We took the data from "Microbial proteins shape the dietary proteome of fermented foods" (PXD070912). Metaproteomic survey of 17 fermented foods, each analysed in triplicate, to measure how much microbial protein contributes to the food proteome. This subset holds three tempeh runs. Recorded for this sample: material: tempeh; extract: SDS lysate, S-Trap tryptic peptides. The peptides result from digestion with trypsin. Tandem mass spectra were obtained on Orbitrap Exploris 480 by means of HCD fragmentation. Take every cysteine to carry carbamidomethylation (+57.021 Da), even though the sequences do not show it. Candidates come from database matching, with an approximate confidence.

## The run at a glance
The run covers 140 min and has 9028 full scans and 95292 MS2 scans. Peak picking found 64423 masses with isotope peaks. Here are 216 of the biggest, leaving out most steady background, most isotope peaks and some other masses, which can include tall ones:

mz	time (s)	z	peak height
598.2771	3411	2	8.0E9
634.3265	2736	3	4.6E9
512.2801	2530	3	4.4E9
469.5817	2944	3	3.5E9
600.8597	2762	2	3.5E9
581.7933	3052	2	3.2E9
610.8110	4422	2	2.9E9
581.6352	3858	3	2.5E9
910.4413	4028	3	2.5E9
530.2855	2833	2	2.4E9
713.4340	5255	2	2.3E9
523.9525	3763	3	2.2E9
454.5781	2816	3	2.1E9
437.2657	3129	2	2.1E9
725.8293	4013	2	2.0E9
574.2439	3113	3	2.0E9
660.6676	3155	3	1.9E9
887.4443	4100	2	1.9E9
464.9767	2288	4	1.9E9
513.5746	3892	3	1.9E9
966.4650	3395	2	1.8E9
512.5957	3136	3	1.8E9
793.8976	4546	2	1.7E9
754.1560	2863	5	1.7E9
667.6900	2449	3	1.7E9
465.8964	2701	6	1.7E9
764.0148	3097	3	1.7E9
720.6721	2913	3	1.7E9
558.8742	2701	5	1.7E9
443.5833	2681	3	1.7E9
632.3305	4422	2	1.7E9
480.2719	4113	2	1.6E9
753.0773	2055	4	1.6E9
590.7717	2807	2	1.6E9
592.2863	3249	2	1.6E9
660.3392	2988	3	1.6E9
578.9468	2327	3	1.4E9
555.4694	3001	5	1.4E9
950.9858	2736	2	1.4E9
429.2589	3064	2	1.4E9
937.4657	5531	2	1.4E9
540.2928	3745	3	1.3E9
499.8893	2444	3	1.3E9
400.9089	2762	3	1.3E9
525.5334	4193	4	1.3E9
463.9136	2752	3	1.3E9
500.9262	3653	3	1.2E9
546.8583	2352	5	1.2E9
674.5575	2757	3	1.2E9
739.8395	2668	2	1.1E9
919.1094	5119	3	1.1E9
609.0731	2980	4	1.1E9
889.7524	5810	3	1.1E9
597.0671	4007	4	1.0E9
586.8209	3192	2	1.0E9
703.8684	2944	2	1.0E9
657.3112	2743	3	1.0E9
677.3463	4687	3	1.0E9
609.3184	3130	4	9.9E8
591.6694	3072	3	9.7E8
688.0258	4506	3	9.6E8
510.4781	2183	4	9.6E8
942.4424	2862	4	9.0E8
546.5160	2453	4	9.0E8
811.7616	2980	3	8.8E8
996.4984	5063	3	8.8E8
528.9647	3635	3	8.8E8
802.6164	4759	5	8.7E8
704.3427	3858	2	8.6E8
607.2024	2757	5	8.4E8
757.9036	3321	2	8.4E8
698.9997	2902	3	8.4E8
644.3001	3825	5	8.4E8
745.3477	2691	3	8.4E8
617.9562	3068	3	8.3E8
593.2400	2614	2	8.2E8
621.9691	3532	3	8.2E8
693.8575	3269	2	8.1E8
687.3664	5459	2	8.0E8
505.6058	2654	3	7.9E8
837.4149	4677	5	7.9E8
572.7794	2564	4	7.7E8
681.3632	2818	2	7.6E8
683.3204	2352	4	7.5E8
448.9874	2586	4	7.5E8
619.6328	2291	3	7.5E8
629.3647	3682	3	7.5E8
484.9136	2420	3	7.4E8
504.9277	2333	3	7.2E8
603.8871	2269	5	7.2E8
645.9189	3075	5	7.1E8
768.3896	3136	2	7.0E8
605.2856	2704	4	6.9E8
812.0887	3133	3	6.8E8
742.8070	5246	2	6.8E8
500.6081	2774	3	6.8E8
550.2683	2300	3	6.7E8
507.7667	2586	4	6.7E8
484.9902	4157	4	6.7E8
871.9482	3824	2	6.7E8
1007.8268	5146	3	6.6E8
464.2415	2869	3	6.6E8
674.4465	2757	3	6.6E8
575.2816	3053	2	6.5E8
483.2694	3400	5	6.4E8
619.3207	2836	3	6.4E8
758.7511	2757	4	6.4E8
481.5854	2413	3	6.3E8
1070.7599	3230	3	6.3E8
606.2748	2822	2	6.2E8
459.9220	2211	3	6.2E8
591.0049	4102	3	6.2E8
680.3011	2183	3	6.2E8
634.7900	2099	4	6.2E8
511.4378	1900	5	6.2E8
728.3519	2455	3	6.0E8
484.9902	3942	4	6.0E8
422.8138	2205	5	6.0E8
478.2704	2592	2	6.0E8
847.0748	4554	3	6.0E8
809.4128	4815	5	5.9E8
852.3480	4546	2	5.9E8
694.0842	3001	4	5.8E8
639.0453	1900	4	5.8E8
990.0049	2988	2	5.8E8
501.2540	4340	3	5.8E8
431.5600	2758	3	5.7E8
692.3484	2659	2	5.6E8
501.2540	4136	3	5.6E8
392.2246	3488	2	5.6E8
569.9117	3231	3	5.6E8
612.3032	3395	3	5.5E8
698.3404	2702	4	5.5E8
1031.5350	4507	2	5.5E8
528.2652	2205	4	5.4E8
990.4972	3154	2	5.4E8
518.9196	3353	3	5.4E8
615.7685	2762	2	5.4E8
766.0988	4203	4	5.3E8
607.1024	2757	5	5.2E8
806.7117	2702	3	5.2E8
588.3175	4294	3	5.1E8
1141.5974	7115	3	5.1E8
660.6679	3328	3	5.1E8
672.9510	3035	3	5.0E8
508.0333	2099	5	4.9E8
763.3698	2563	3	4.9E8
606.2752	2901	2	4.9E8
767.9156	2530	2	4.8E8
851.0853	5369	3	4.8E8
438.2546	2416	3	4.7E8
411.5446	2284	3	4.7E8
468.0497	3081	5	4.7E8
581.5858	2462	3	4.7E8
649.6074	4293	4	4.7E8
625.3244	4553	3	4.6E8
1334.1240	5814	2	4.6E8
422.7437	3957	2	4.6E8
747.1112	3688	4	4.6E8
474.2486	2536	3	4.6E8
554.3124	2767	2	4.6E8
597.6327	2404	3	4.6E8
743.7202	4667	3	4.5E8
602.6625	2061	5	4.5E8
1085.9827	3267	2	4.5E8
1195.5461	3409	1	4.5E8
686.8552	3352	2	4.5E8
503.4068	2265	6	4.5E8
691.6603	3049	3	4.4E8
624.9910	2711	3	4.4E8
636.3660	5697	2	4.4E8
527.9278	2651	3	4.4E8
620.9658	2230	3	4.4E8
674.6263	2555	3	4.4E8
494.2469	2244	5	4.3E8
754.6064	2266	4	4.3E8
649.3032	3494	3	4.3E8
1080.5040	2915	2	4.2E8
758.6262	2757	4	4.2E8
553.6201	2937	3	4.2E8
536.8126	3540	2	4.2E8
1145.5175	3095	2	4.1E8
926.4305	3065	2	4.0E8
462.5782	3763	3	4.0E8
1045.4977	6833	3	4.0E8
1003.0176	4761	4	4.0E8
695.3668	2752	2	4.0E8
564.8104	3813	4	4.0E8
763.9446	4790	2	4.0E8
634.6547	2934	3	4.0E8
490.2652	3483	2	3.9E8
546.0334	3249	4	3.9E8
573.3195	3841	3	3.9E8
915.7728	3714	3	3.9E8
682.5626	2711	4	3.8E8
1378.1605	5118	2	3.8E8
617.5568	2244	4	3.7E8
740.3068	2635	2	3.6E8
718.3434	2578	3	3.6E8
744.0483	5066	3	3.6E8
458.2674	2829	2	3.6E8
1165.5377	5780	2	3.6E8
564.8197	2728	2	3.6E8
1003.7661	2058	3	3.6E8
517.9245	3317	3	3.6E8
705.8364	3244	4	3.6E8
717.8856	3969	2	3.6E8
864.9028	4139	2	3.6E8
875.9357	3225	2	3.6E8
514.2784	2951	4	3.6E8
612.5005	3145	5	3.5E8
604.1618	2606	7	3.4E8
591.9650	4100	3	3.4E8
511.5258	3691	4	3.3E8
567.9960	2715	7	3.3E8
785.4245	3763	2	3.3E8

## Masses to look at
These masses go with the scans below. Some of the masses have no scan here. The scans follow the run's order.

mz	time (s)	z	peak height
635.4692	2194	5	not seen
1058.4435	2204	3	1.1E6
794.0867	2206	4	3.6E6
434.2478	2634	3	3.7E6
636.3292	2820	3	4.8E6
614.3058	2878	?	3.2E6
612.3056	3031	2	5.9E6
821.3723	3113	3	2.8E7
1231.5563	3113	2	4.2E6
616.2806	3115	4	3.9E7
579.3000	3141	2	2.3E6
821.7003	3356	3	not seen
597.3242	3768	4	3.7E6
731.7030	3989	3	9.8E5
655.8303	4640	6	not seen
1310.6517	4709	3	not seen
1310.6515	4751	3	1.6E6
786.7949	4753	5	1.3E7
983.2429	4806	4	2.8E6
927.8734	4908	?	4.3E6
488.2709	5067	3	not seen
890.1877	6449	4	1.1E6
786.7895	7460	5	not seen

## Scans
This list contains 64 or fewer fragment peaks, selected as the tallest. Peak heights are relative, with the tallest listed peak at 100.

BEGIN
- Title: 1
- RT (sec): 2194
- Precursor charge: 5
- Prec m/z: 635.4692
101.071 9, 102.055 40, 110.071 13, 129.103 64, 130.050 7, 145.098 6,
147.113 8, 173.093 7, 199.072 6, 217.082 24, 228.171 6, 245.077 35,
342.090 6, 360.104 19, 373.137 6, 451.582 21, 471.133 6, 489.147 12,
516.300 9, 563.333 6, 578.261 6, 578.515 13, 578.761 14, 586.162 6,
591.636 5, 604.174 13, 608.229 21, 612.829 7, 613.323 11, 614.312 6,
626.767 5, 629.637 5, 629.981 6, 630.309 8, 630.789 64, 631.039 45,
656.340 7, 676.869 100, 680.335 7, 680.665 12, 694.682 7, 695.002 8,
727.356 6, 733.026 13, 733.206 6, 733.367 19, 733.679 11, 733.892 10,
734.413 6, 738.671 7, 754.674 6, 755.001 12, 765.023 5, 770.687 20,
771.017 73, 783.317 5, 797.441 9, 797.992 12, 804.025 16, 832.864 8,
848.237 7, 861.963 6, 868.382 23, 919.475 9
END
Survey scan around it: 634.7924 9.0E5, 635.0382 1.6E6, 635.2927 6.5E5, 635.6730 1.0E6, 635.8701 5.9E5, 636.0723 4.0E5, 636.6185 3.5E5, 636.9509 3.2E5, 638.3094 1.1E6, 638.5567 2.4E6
Candidate: DEDEDEDEDDEDEQIPSHPPRRPSHGK
Match confidence: near certain, 99%
Explained peaks:
ion	m/z
y_1	147.113
y_9 2+	516.300
y_12 2+	676.869
y_12 3+	451.582
y_14 2+	797.441
y_15 2+	861.963
y_16 2+	919.475
y_16 3+	613.323
y_17 3+	656.340
y_18 3+	694.682
y_19 3+	733.026
b_2	245.077
b_3	360.104
b_4	489.147
b_5	604.174
b_7	848.237
y_1-H2O	129.103
b_3-H2O	342.090
b_4-H2O	471.133
b_5-H2O	586.162
a_2	217.082
int DEQ	373.137
imm(Q)	101.071
imm(E)	102.055
imm(H)	110.071
y_19 3+ M+1	733.367

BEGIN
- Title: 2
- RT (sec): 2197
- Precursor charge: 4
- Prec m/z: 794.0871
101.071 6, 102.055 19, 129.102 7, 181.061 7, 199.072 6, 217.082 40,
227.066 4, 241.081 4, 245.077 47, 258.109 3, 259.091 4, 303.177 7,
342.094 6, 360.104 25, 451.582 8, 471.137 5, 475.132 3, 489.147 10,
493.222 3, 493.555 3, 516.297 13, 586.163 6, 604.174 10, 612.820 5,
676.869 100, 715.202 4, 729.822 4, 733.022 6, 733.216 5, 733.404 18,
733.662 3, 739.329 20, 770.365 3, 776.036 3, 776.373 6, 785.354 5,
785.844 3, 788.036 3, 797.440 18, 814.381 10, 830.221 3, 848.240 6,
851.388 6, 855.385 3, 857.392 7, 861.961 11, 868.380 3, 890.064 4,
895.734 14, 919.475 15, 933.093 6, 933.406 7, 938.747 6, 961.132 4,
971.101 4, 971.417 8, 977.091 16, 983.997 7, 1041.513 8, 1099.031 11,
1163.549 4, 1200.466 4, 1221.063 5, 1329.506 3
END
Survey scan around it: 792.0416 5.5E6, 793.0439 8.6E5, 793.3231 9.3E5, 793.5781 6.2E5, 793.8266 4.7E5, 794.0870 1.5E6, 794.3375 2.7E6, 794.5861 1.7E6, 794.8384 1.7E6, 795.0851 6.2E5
Same neutral mass as scan 1, in a different charge state and at about the same time. Recurring here: scan 1's b_7, y_9 2+, y_12 2+, y_12 3+, y_14 2+, y_15 2+, y_16 2+ and y_19 3+.
Candidate: DEDEDEDEDDEDEQIPSHPPRRPSHGK
Match confidence: near certain, 99%
Explained peaks:
ion	m/z
y_9 2+	516.297
y_12 2+	676.869
y_12 3+	451.582
y_13 2+	733.404
y_14 2+	797.440
y_15 2+	861.961
y_16 2+	919.475
y_17 2+	983.997
y_18 2+	1041.513
y_19 2+	1099.031
y_19 3+	733.022
y_20 2+	1163.549
y_20 3+	776.036
y_21 2+	1221.063
y_21 3+	814.381
y_22 3+	857.392
y_23 3+	895.734
y_24 3+	938.747
y_25 3+	977.091
b_2	245.077
b_3	360.104
b_4	489.147
b_5	604.174
b_6	733.216
b_7	848.240
y_1-H2O	129.102
b_2-H2O	227.066
b_3-H2O	342.094
b_4-H2O	471.137
b_5-H2O	586.163
b_6-H2O	715.202
a_2	217.082
int EQ	258.109
int DEDD	475.132
imm(Q)	101.071
imm(E)	102.055
y_20 3+ M+1	776.373

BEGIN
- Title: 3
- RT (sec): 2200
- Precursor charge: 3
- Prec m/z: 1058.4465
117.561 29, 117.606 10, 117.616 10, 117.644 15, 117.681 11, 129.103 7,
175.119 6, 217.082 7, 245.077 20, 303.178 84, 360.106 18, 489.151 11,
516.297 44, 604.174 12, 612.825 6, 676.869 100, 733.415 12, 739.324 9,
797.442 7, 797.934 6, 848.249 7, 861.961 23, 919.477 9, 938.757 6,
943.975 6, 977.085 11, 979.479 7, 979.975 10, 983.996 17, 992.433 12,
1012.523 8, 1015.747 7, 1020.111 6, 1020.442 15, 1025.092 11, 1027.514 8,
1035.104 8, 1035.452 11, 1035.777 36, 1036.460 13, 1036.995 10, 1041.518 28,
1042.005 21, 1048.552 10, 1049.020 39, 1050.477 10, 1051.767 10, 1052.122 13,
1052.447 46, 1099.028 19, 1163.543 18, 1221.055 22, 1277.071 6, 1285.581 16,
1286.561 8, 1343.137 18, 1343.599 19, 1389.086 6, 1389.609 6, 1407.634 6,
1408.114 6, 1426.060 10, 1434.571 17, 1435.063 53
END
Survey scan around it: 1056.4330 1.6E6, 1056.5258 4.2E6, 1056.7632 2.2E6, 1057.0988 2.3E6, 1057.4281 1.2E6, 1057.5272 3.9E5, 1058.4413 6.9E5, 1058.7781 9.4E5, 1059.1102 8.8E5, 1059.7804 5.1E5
The same neutral mass as scan 2, in a different charge state and at about the same time. Shared peaks include that scan's y_15 2+, y_16 2+, y_17 2+, y_18 2+, y_19 2+, y_20 2+, y_21 2+ and y_25 3+.
Candidate: DEDEDEDEDDEDEQIPSHPPRRPSHGK
Match confidence: near certain, 99%
Explained peaks:
ion	m/z
y_9 2+	516.297
y_12 2+	676.869
y_13 2+	733.415
y_14 2+	797.442
y_15 2+	861.961
y_16 2+	919.477
y_17 2+	983.996
y_18 2+	1041.518
y_19 2+	1099.028
y_20 2+	1163.543
y_21 2+	1221.055
y_22 2+	1285.581
y_24 2+	1407.634
y_25 3+	977.085
b_2	245.077
b_3	360.106
b_4	489.151
b_5	604.174
b_7	848.249
y_1-H2O	129.103
y_22-NH3 2+	1277.071
a_2	217.082
p-H2O 3+	1052.447

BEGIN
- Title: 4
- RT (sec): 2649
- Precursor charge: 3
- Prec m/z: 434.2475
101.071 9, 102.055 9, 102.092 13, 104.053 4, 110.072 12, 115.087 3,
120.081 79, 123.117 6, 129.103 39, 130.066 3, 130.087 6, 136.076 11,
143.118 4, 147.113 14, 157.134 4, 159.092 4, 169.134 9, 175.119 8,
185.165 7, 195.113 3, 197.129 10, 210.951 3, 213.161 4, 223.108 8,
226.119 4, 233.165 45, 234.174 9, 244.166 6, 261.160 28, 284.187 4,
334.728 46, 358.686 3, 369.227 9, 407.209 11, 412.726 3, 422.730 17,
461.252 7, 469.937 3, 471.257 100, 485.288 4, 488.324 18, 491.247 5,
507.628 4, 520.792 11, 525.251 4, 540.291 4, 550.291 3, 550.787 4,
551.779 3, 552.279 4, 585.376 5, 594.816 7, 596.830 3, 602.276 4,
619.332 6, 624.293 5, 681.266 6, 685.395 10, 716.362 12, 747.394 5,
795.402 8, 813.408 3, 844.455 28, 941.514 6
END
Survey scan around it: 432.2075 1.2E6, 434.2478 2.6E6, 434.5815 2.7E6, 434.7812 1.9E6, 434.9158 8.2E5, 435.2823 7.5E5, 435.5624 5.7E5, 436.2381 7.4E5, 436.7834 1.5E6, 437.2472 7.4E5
Candidate: not identified

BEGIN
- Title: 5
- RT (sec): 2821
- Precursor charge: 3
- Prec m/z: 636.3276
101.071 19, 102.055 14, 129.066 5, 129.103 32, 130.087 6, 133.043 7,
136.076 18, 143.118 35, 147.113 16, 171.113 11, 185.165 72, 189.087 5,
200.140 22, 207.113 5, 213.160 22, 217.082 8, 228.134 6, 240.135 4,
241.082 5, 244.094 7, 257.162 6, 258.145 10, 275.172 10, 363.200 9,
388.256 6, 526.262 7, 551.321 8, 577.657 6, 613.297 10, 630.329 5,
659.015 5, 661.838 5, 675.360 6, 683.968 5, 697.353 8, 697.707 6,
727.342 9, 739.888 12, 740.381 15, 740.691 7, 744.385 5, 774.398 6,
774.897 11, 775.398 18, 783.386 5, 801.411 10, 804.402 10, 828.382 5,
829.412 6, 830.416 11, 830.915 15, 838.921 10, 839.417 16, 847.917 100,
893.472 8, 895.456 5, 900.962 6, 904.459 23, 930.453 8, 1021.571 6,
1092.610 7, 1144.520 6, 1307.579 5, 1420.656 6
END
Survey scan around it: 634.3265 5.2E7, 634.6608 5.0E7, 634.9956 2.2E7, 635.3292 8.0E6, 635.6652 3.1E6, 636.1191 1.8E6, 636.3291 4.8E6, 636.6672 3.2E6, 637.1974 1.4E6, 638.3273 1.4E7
Candidate: VLSEEEQAKENVYIQK
Match confidence: very likely, 90%
Explained peaks:
ion	m/z
y_1	147.113
y_2	275.172
y_3	388.256
y_4	551.321
y_7	893.472
y_8	1021.571
y_9	1092.610
y_11 2+	675.360
y_13 2+	804.402
y_14 2+	847.917
y_15 2+	904.459
b_2	213.160
y_1-H2O	129.103
y_1-NH3	130.087
y_2-H2O	257.162
y_2-NH3	258.145
y_15-H2O 2+	895.456
a_2	185.165
p-H2O 3+	630.329
int SE-CO	189.087
int AK	200.140
int SE	217.082
int EN	244.094
imm(Q)	101.071
imm(E)	102.055
imm(Y)	136.076
Probably co-isolated: AVQDTYENAKEAVVGKKEPSTTTNSYSTR, 5+, precursor 635.72. Ions: b_2 171.113, y_3 363.200, y_4 526.262, y_5 613.297, y_6 727.342, y_7 828.382

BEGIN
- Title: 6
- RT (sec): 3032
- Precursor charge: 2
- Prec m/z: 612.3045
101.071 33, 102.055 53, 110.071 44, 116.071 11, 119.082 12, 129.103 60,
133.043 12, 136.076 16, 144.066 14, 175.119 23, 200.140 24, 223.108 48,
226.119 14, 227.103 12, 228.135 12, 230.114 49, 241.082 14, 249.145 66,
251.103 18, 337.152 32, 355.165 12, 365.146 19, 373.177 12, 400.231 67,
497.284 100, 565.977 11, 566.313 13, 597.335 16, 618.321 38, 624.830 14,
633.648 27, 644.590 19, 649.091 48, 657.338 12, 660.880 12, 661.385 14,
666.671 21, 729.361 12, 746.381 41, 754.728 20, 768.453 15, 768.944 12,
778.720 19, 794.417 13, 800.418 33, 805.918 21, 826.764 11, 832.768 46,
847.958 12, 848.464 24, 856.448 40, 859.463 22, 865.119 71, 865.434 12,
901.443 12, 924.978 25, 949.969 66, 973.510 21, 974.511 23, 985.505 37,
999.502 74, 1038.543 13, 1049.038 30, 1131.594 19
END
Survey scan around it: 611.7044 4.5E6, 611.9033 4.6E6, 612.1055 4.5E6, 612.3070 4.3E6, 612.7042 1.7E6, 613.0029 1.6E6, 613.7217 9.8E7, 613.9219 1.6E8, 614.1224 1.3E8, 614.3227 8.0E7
Candidate: SYNLQSGDALR
Match confidence: very likely, 85%
Explained peaks:
ion	m/z
y_1	175.119
y_6	618.321
y_7	746.381
y_8	859.463
y_9	973.510
b_2	251.103
b_3	365.146
a_2	223.108
a_3	337.152
imm(Q)	101.071
imm(Y)	136.076
y_9 M+1	974.511

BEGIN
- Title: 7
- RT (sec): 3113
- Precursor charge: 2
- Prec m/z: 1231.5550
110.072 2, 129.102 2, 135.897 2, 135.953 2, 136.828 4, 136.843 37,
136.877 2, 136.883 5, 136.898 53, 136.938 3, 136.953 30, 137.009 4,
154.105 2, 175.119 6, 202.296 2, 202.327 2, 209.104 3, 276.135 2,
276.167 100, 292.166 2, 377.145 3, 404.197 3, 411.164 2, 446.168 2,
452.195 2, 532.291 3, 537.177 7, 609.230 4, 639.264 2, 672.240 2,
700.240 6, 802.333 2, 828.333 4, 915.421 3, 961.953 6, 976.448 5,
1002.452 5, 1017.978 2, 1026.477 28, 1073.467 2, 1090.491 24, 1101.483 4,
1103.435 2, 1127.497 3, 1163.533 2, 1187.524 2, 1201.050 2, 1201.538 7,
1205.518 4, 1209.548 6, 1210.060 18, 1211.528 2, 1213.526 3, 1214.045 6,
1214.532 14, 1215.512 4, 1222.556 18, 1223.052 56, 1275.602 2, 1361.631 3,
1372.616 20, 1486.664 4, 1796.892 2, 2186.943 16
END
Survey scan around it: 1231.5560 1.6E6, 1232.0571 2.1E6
Candidate: HASDEVYLGERDNPNWTSDTR
Match confidence: near certain, 99%
Explained peaks:
ion	m/z
y_1	175.119
y_2	276.167
y_8	976.448
y_9	1090.491
y_10	1205.518
y_11	1361.631
y_16 2+	961.953
y_17 2+	1026.477
y_19 2+	1127.497
b_2	209.104
b_4	411.164
b_6	639.264
b_7	802.333
b_8	915.421
b_10	1101.483
b_12	1372.616
b_13	1486.664
b_19	2186.943
y_9-NH3	1073.467
y_10-H2O	1187.524
p-H2O 2+	1222.556
p-NH3 2+	1223.052
imm(H)	110.072

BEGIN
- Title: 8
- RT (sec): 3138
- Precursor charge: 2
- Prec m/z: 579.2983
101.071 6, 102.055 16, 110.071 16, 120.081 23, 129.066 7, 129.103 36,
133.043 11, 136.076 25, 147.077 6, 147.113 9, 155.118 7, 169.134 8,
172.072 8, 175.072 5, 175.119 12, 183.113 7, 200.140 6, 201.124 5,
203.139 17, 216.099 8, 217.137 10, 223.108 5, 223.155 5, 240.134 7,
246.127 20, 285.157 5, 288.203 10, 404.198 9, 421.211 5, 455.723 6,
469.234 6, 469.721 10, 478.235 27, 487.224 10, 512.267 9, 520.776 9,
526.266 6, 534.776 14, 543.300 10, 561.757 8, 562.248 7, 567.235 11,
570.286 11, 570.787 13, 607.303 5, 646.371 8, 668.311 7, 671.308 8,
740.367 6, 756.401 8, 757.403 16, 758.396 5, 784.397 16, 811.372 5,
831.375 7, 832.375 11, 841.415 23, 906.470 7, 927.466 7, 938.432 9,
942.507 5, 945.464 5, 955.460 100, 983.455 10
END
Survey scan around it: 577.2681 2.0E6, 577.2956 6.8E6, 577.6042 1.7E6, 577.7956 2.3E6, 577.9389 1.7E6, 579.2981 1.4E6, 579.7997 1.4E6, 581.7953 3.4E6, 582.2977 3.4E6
Candidate: TNDRPSIGNLA
Match confidence: near certain, 99%
Explained peaks:
ion	m/z
y_2	203.139
y_9	942.507
b_2	216.099
b_4	487.224
b_6	671.308
b_7	784.397
b_8	841.415
b_8 2+	421.211
b_9	955.460
b_9 2+	478.235
b_10 2+	534.776
b_9-NH3	938.432
b_9-H2O 2+	469.234
b_9-NH3 2+	469.721
b_10-NH3 2+	526.266
a_7	756.401
a_9	927.466
p-H2O 2+	570.286
p-NH3 2+	570.787
int IGN	285.157

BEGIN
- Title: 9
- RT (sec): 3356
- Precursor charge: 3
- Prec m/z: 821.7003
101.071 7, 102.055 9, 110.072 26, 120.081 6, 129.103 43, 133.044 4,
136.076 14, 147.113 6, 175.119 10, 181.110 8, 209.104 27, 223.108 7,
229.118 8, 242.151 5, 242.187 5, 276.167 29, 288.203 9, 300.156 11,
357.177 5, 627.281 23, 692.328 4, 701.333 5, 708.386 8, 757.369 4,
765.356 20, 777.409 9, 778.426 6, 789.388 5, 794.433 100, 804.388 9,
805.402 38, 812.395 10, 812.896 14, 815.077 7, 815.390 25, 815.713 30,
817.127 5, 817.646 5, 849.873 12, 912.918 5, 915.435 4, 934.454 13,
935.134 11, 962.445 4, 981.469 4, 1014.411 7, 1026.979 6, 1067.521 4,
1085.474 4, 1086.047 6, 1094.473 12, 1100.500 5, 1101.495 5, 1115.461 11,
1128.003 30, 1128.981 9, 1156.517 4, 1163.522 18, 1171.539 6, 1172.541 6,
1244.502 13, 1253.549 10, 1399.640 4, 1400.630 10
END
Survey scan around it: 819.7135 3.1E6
Compared with scan 7, the neutral mass is about 0.98 Da heavier. The peaks in common include that scan's b_2, b_8, b_10, y_1 and y_2. Moved by the same mass, divided by the ion's charge: scan 7's y_16 2+ to 962.445, y_17 2+ to 1026.979, y_19 2+ to 1128.003.
Candidate: HASDEVYLGERDNPN[+0.9840]WTSDTR
Match confidence: very likely, 85%
Next best: HASDEVYLGERDN[+0.9840]PNWTSDTR, long shot, 15%
Same sequence; the site is what is uncertain.
Explained peaks for the leading candidate:
ion	m/z
y_1	175.119
y_2	276.167
y_6	765.356
y_15 2+	912.918
y_16 2+	962.445
y_17 2+	1026.979
y_19 2+	1128.003
y_20 2+	1163.522
b_2	209.104
b_8	915.435
b_10	1101.495
b_15 2+	849.873
b_19 2+	1094.473
b_19-H2O 2+	1085.474
a_2	181.110
p-H2O 3+	815.713
int LGE	300.156
imm(E)	102.055
imm(H)	110.072
imm(Y)	136.076

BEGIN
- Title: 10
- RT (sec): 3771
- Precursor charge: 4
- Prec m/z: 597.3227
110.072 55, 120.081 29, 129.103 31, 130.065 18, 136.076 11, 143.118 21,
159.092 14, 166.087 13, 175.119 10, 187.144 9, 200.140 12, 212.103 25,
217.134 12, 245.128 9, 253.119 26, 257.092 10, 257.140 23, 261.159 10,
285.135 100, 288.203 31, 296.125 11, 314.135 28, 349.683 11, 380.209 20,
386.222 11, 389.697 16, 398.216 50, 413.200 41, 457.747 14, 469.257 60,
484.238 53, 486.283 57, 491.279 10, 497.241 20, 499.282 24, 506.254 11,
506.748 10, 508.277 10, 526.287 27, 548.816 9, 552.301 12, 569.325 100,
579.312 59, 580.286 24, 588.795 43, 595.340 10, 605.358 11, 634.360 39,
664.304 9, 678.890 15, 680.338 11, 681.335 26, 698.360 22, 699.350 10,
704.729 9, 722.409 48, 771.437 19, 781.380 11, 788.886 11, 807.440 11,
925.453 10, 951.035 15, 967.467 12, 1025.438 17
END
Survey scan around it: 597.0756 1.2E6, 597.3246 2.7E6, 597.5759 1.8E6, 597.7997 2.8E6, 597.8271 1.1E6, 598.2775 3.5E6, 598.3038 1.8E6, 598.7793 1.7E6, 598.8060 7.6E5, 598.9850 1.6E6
Candidate: WSPNPGATSIGKPAIHPATVDLR picked at isotope +1
Match confidence: toss-up, 60%
Next best: WSPN[+0.9840]PGATSIGKPAIHPATVDLR, long shot, 10%
The 1 Da shift has two readings: isotope or deamidation.
Explained peaks for the leading candidate:
ion	m/z
y_1	175.119
y_2	288.203
y_7	771.437
y_7 2+	386.222
y_11 2+	595.340
y_19 2+	951.035
y_19 3+	634.360
y_21 3+	704.729
y_13-H2O 2+	678.890
imm(H)	110.072
imm(W)	159.092

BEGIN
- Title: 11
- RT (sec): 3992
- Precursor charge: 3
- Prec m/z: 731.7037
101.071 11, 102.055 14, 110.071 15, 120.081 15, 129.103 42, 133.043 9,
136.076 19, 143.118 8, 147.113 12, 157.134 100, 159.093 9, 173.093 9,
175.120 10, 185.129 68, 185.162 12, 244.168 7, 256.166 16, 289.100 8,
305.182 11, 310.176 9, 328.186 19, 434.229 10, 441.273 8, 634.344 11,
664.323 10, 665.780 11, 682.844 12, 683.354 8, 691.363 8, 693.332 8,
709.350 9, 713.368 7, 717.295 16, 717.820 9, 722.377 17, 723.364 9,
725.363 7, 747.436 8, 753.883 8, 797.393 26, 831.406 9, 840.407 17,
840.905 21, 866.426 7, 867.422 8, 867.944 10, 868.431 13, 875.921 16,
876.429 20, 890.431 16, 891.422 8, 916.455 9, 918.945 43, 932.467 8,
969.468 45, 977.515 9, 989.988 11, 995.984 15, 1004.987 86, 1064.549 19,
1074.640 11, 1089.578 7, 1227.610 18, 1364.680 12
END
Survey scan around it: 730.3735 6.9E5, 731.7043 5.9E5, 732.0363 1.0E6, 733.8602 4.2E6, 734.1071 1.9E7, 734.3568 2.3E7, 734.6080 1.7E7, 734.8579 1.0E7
Candidate: ALATGWSAAHYSTEITVEGTK
Match confidence: near certain, 99%
Explained peaks:
ion	m/z
y_1	147.113
y_3	305.182
y_4	434.229
y_6	634.344
y_7	747.436
y_9	977.515
y_10	1064.549
y_11	1227.610
y_12	1364.680
y_12 2+	682.844
y_14 2+	753.883
y_15 2+	797.393
y_16 2+	890.431
y_17 2+	918.945
y_18 2+	969.468
y_19 2+	1004.987
b_2	185.129
b_3	256.166
y_1-H2O	129.103
y_13-H2O 2+	709.350
y_19-H2O 2+	995.984
a_2	157.134
int AT	173.093
imm(E)	102.055
imm(H)	110.071
imm(Y)	136.076
imm(W)	159.093

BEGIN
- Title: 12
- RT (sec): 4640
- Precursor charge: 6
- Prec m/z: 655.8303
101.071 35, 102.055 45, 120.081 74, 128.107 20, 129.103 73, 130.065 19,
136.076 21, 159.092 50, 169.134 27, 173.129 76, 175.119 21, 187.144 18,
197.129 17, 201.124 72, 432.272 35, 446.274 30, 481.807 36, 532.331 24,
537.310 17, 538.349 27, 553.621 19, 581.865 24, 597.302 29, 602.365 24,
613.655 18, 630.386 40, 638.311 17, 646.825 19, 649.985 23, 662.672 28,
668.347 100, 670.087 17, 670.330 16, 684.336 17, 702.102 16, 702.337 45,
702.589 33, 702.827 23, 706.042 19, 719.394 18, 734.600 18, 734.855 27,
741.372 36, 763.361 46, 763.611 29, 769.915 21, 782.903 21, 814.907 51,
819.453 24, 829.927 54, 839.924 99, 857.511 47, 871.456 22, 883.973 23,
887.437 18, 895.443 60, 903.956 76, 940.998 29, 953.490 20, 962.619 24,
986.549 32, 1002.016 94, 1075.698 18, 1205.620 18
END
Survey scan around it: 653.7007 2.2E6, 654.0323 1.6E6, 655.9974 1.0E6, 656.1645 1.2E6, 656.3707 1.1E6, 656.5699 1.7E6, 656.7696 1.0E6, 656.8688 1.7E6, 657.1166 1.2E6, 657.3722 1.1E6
Candidate: NALKPDNRIESEGGFIETWNPNNKPFQCAGVALSR
Match confidence: very likely, 90%
Explained peaks:
ion	m/z
y_1	175.119
y_4	446.274
y_6	602.365
y_11	1205.620
y_15 2+	829.927
y_15 3+	553.621
b_14 2+	741.372
b_15 2+	814.907
b_16 2+	871.456
imm(Q)	101.071
imm(E)	102.055
imm(F)	120.081
imm(W)	159.092

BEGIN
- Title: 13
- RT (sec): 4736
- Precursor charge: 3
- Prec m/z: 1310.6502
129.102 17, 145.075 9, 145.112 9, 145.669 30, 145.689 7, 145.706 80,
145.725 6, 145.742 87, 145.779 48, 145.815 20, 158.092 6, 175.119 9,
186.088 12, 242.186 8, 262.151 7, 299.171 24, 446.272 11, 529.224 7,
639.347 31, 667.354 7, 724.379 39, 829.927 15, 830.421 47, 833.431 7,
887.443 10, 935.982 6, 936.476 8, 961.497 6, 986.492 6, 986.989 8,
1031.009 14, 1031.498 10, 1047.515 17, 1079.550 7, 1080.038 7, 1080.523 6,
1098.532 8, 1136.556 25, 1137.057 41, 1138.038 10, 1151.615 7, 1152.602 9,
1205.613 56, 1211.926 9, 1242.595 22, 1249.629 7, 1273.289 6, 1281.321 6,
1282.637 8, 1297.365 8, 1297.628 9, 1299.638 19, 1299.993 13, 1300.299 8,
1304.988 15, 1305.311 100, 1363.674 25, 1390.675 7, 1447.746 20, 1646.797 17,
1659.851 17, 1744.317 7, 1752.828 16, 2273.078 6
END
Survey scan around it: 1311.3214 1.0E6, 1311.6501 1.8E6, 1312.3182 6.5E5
Same neutral mass as scan 12, at another charge, but 2 min later. Recurring here: that scan's y_1, y_4, y_11 and y_15 2+.
Candidate: NALKPDNRIESEGGFIETWNPNNKPFQCAGVALSR
Match confidence: very likely, 90%
Explained peaks:
ion	m/z
y_1	175.119
y_2	262.151
y_4	446.272
y_8	833.431
y_9	961.497
y_11	1205.613
y_12 2+	667.354
y_13	1447.746
y_13 2+	724.379
y_15 2+	829.927
b_2	186.088
b_3	299.171
b_6	639.347
b_10	1151.615
b_18 2+	986.492
b_20 2+	1136.556
a_2	158.092
b_18 2+ M+1	986.989
b_20 2+ M+1	1137.057

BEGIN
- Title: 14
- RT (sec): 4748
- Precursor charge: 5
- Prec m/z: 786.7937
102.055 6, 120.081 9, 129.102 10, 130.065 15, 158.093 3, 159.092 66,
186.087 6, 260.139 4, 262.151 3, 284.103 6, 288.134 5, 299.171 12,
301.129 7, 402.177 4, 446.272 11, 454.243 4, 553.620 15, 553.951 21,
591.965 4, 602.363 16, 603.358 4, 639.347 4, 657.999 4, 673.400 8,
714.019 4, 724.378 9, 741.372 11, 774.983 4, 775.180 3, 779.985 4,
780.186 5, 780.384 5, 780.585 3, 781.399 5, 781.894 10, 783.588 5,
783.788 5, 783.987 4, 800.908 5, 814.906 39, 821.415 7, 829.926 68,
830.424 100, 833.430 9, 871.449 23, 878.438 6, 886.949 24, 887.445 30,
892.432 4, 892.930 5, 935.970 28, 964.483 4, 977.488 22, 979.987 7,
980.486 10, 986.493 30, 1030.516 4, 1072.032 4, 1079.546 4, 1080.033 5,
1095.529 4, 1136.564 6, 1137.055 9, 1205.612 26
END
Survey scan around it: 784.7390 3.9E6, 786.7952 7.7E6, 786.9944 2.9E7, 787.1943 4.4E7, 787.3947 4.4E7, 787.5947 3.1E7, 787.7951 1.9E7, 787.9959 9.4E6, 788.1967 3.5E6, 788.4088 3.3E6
Same neutral mass as scan 13, in a different charge state and at about the same time. Recurring here: scan 13's b_18 2+, b_20 2+, y_2, y_4, y_8, y_11, y_13 2+ and y_15 2+.
Candidate: NALKPDNRIESEGGFIETWNPNNKPFQCAGVALSR
Match confidence: near certain, 99%
Explained peaks:
ion	m/z
y_2	262.151
y_4	446.272
y_6	602.363
y_7	673.400
y_8	833.430
y_11	1205.612
y_13 2+	724.378
y_14 2+	781.399
y_15 2+	829.926
y_15 3+	553.620
y_16 2+	886.949
y_17 2+	979.987
y_18 2+	1030.516
b_2	186.087
b_3	299.171
b_6	639.347
b_14 2+	741.372
b_15 2+	814.906
b_16 2+	871.449
b_17 2+	935.970
b_18 2+	986.493
b_18 3+	657.999
b_20 2+	1136.564
y_15-NH3 2+	821.415
y_16-NH3 2+	878.438
b_18-H2O 2+	977.488
a_2	158.093
int TW-CO	260.139
int TW	288.134
int WN	301.129
int TWN	402.177
int PNNK	454.243
imm(E)	102.055
imm(F)	120.081
imm(W)	159.092
y_15 3+ M+1	553.951
y_15 2+ M+1	830.424
y_16 2+ M+1	887.445
y_17 2+ M+1	980.486

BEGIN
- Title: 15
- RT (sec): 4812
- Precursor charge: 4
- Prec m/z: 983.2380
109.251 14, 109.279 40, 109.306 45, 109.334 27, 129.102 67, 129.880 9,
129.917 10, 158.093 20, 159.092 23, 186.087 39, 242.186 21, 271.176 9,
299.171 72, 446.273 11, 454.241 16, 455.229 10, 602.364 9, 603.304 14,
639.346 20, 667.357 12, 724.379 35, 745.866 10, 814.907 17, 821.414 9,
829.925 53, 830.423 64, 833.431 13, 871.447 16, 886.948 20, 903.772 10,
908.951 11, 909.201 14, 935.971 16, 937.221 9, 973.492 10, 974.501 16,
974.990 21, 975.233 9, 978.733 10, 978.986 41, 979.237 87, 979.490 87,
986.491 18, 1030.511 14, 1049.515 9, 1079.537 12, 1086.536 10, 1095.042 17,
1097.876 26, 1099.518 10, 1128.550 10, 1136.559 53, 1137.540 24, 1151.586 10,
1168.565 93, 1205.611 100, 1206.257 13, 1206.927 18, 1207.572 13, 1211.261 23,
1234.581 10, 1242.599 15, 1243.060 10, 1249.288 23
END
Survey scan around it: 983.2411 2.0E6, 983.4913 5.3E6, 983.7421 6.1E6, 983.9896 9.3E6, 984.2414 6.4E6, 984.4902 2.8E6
Same neutral mass as scan 13, at another charge. Shared peaks include that scan's b_18 2+, b_20 2+, y_4, y_8, y_11, y_12 2+, y_13 2+ and y_15 2+.
Candidate: NALKPDNRIESEGGFIETWNPNNKPFQCAGVALSR
Match confidence: near certain, 99%
Explained peaks:
ion	m/z
y_4	446.273
y_6	602.364
y_8	833.431
y_11	1205.611
y_11 2+	603.304
y_12 2+	667.357
y_13 2+	724.379
y_15 2+	829.925
y_16 2+	886.948
y_18 2+	1030.511
y_19 2+	1095.042
y_29 3+	1097.876
y_31 3+	1168.565
y_32 3+	1211.261
b_2	186.087
b_3	299.171
b_6	639.346
b_15 2+	814.907
b_16 2+	871.447
b_17 2+	935.971
b_18 2+	986.491
b_19 2+	1079.537
b_20 2+	1136.559
y_15-NH3 2+	821.414
a_2	158.093
a_3	271.176
p-H2O 4+	978.733
p-NH3 4+	978.986
int LK	242.186
int PNNK	454.241
imm(W)	159.092
y_15 2+ M+1	830.423
p-NH3 4+ M+1	979.237
p-NH3 4+ M+2	979.490

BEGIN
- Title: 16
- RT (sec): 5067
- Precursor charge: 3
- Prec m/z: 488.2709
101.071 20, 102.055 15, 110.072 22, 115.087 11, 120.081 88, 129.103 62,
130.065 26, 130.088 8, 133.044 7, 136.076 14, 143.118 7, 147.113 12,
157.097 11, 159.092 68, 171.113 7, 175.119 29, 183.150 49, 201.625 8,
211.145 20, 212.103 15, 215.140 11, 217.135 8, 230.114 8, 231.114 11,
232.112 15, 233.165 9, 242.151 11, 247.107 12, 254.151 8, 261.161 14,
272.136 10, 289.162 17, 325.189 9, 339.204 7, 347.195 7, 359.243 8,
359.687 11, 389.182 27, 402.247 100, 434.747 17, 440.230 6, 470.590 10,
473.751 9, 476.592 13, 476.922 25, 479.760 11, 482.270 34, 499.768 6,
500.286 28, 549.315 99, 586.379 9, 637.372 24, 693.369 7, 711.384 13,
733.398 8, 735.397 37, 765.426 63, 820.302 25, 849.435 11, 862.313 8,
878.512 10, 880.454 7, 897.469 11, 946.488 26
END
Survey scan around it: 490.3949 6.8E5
Candidate: QFKIPNWFLNR
Match confidence: near certain, 99%
Explained peaks:
ion	m/z
y_1	175.119
y_2	289.162
y_3	402.247
y_3 2+	201.625
y_4	549.315
y_5	735.397
y_6	849.435
y_7	946.488
y_7 2+	473.751
y_2-NH3	272.136
y_5-NH3 2+	359.687
b_4-NH3	500.286
b_6-NH3	711.384
b_7-NH3	897.469
a_1	101.071
p-H2O 3+	482.270
int IP-CO	183.150
int IP	211.145
int PN	212.103
int FL-CO	233.165
int FL	261.161
int IPN	325.189
imm(F)	120.081
imm(W)	159.092

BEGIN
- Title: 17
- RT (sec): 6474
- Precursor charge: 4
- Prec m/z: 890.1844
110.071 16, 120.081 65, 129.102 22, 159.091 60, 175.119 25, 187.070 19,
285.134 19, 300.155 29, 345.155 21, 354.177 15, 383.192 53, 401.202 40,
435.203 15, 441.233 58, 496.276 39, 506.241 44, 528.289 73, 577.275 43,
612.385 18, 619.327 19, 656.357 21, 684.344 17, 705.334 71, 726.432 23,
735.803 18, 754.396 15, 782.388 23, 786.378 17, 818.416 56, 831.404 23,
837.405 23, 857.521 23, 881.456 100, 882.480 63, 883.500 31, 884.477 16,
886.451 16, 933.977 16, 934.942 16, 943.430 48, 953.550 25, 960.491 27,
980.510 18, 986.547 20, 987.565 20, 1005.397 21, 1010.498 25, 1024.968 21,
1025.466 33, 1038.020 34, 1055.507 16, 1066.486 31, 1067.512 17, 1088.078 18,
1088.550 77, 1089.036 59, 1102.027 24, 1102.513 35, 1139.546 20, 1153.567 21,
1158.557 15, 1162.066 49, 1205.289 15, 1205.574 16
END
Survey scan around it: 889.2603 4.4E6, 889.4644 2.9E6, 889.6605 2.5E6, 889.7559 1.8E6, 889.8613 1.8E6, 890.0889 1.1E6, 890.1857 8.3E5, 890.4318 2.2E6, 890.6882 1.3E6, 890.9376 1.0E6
Candidate: DAITIGEALEASAIAGASDKPVDESDAAAIQAAEMR
Match confidence: very likely, 90%
Explained peaks:
ion	m/z
y_1	175.119
y_3	435.203
y_4	506.241
y_5	577.275
y_6	705.334
y_7	818.416
y_9	960.491
y_22 2+	1102.027
y_23 2+	1158.557
b_2	187.070
b_3	300.155
b_4	401.202
b_9	884.477
b_4-H2O	383.192
b_5-H2O	496.276
b_12-H2O	1153.567
b_20-H2O 2+	933.977
Probably co-isolated: GIFGMIYPGCPSTFEEPQQPQQR, 3+, precursor 889.75. Ions: y_4 528.289, b_6 619.327, b_7 782.388, y_7 881.456, y_8 1010.498, y_9 1139.546

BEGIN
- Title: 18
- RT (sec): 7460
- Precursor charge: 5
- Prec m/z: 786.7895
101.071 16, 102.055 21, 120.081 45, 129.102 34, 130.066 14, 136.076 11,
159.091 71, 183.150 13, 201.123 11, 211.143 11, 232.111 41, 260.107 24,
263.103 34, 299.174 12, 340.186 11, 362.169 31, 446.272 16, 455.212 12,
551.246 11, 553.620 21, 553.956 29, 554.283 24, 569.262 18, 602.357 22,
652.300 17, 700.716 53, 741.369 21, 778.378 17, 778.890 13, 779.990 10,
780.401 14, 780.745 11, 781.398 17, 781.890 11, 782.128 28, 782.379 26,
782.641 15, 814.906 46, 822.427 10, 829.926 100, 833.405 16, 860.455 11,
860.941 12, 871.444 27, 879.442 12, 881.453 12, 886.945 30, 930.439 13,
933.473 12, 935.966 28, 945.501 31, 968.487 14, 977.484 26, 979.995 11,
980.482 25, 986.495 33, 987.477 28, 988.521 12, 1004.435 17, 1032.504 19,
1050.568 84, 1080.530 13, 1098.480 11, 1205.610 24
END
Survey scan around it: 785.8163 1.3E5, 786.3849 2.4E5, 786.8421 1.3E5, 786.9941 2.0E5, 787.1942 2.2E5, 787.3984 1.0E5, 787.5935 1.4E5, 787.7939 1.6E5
Same neutral mass as scan 15, at another charge, but 44 min later. The peaks in common include that scan's b_16 2+, b_17 2+, b_18 2+, y_4, y_6, y_11, y_15 2+ and y_16 2+.
Candidate: NALKPDNRIESEGGFIETWNPNNKPFQCAGVALSR
Match confidence: very likely, 90%
Explained peaks:
ion	m/z
y_4	446.272
y_6	602.357
y_11	1205.610
y_14 2+	781.398
y_15 2+	829.926
y_15 3+	553.620
y_16 2+	886.945
y_17 2+	979.995
b_3	299.174
b_14 2+	741.369
b_15 2+	814.906
b_16 2+	871.444
b_17 2+	935.966
b_18 2+	986.495
b_18-H2O 2+	977.484
imm(Q)	101.071
imm(E)	102.055
imm(F)	120.081
imm(W)	159.091
y_15 3+ M+1	553.956

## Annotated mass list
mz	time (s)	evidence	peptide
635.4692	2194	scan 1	DEDEDEDEDDEDEQIPSHPPRRPSHGK
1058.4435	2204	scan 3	DEDEDEDEDDEDEQIPSHPPRRPSHGK
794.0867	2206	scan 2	DEDEDEDEDDEDEQIPSHPPRRPSHGK
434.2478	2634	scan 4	no label
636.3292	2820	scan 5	VLSEEEQAKENVYIQK
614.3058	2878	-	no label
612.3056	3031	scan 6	SYNLQSGDALR
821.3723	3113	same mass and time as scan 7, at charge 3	HASDEVYLGERDNPNWTSDTR
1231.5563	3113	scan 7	HASDEVYLGERDNPNWTSDTR
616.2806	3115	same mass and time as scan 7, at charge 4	HASDEVYLGERDNPNWTSDTR
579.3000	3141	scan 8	TNDRPSIGNLA
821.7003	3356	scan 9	HASDEVYLGERDNPN[+0.9840]WTSDTR (site uncertain)
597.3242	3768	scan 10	WSPNPGATSIGKPAIHPATVDLR picked at isotope +1 (uncertain)
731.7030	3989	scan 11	ALATGWSAAHYSTEITVEGTK
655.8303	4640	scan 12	NALKPDNRIESEGGFIETWNPNNKPFQCAGVALSR
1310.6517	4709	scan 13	NALKPDNRIESEGGFIETWNPNNKPFQCAGVALSR
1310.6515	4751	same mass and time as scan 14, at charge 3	NALKPDNRIESEGGFIETWNPNNKPFQCAGVALSR
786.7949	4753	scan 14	NALKPDNRIESEGGFIETWNPNNKPFQCAGVALSR
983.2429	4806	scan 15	NALKPDNRIESEGGFIETWNPNNKPFQCAGVALSR
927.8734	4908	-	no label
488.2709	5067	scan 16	QFKIPNWFLNR
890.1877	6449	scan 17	DAITIGEALEASAIAGASDKPVDESDAAAIQAAEMR
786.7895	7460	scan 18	NALKPDNRIESEGGFIETWNPNNKPFQCAGVALSR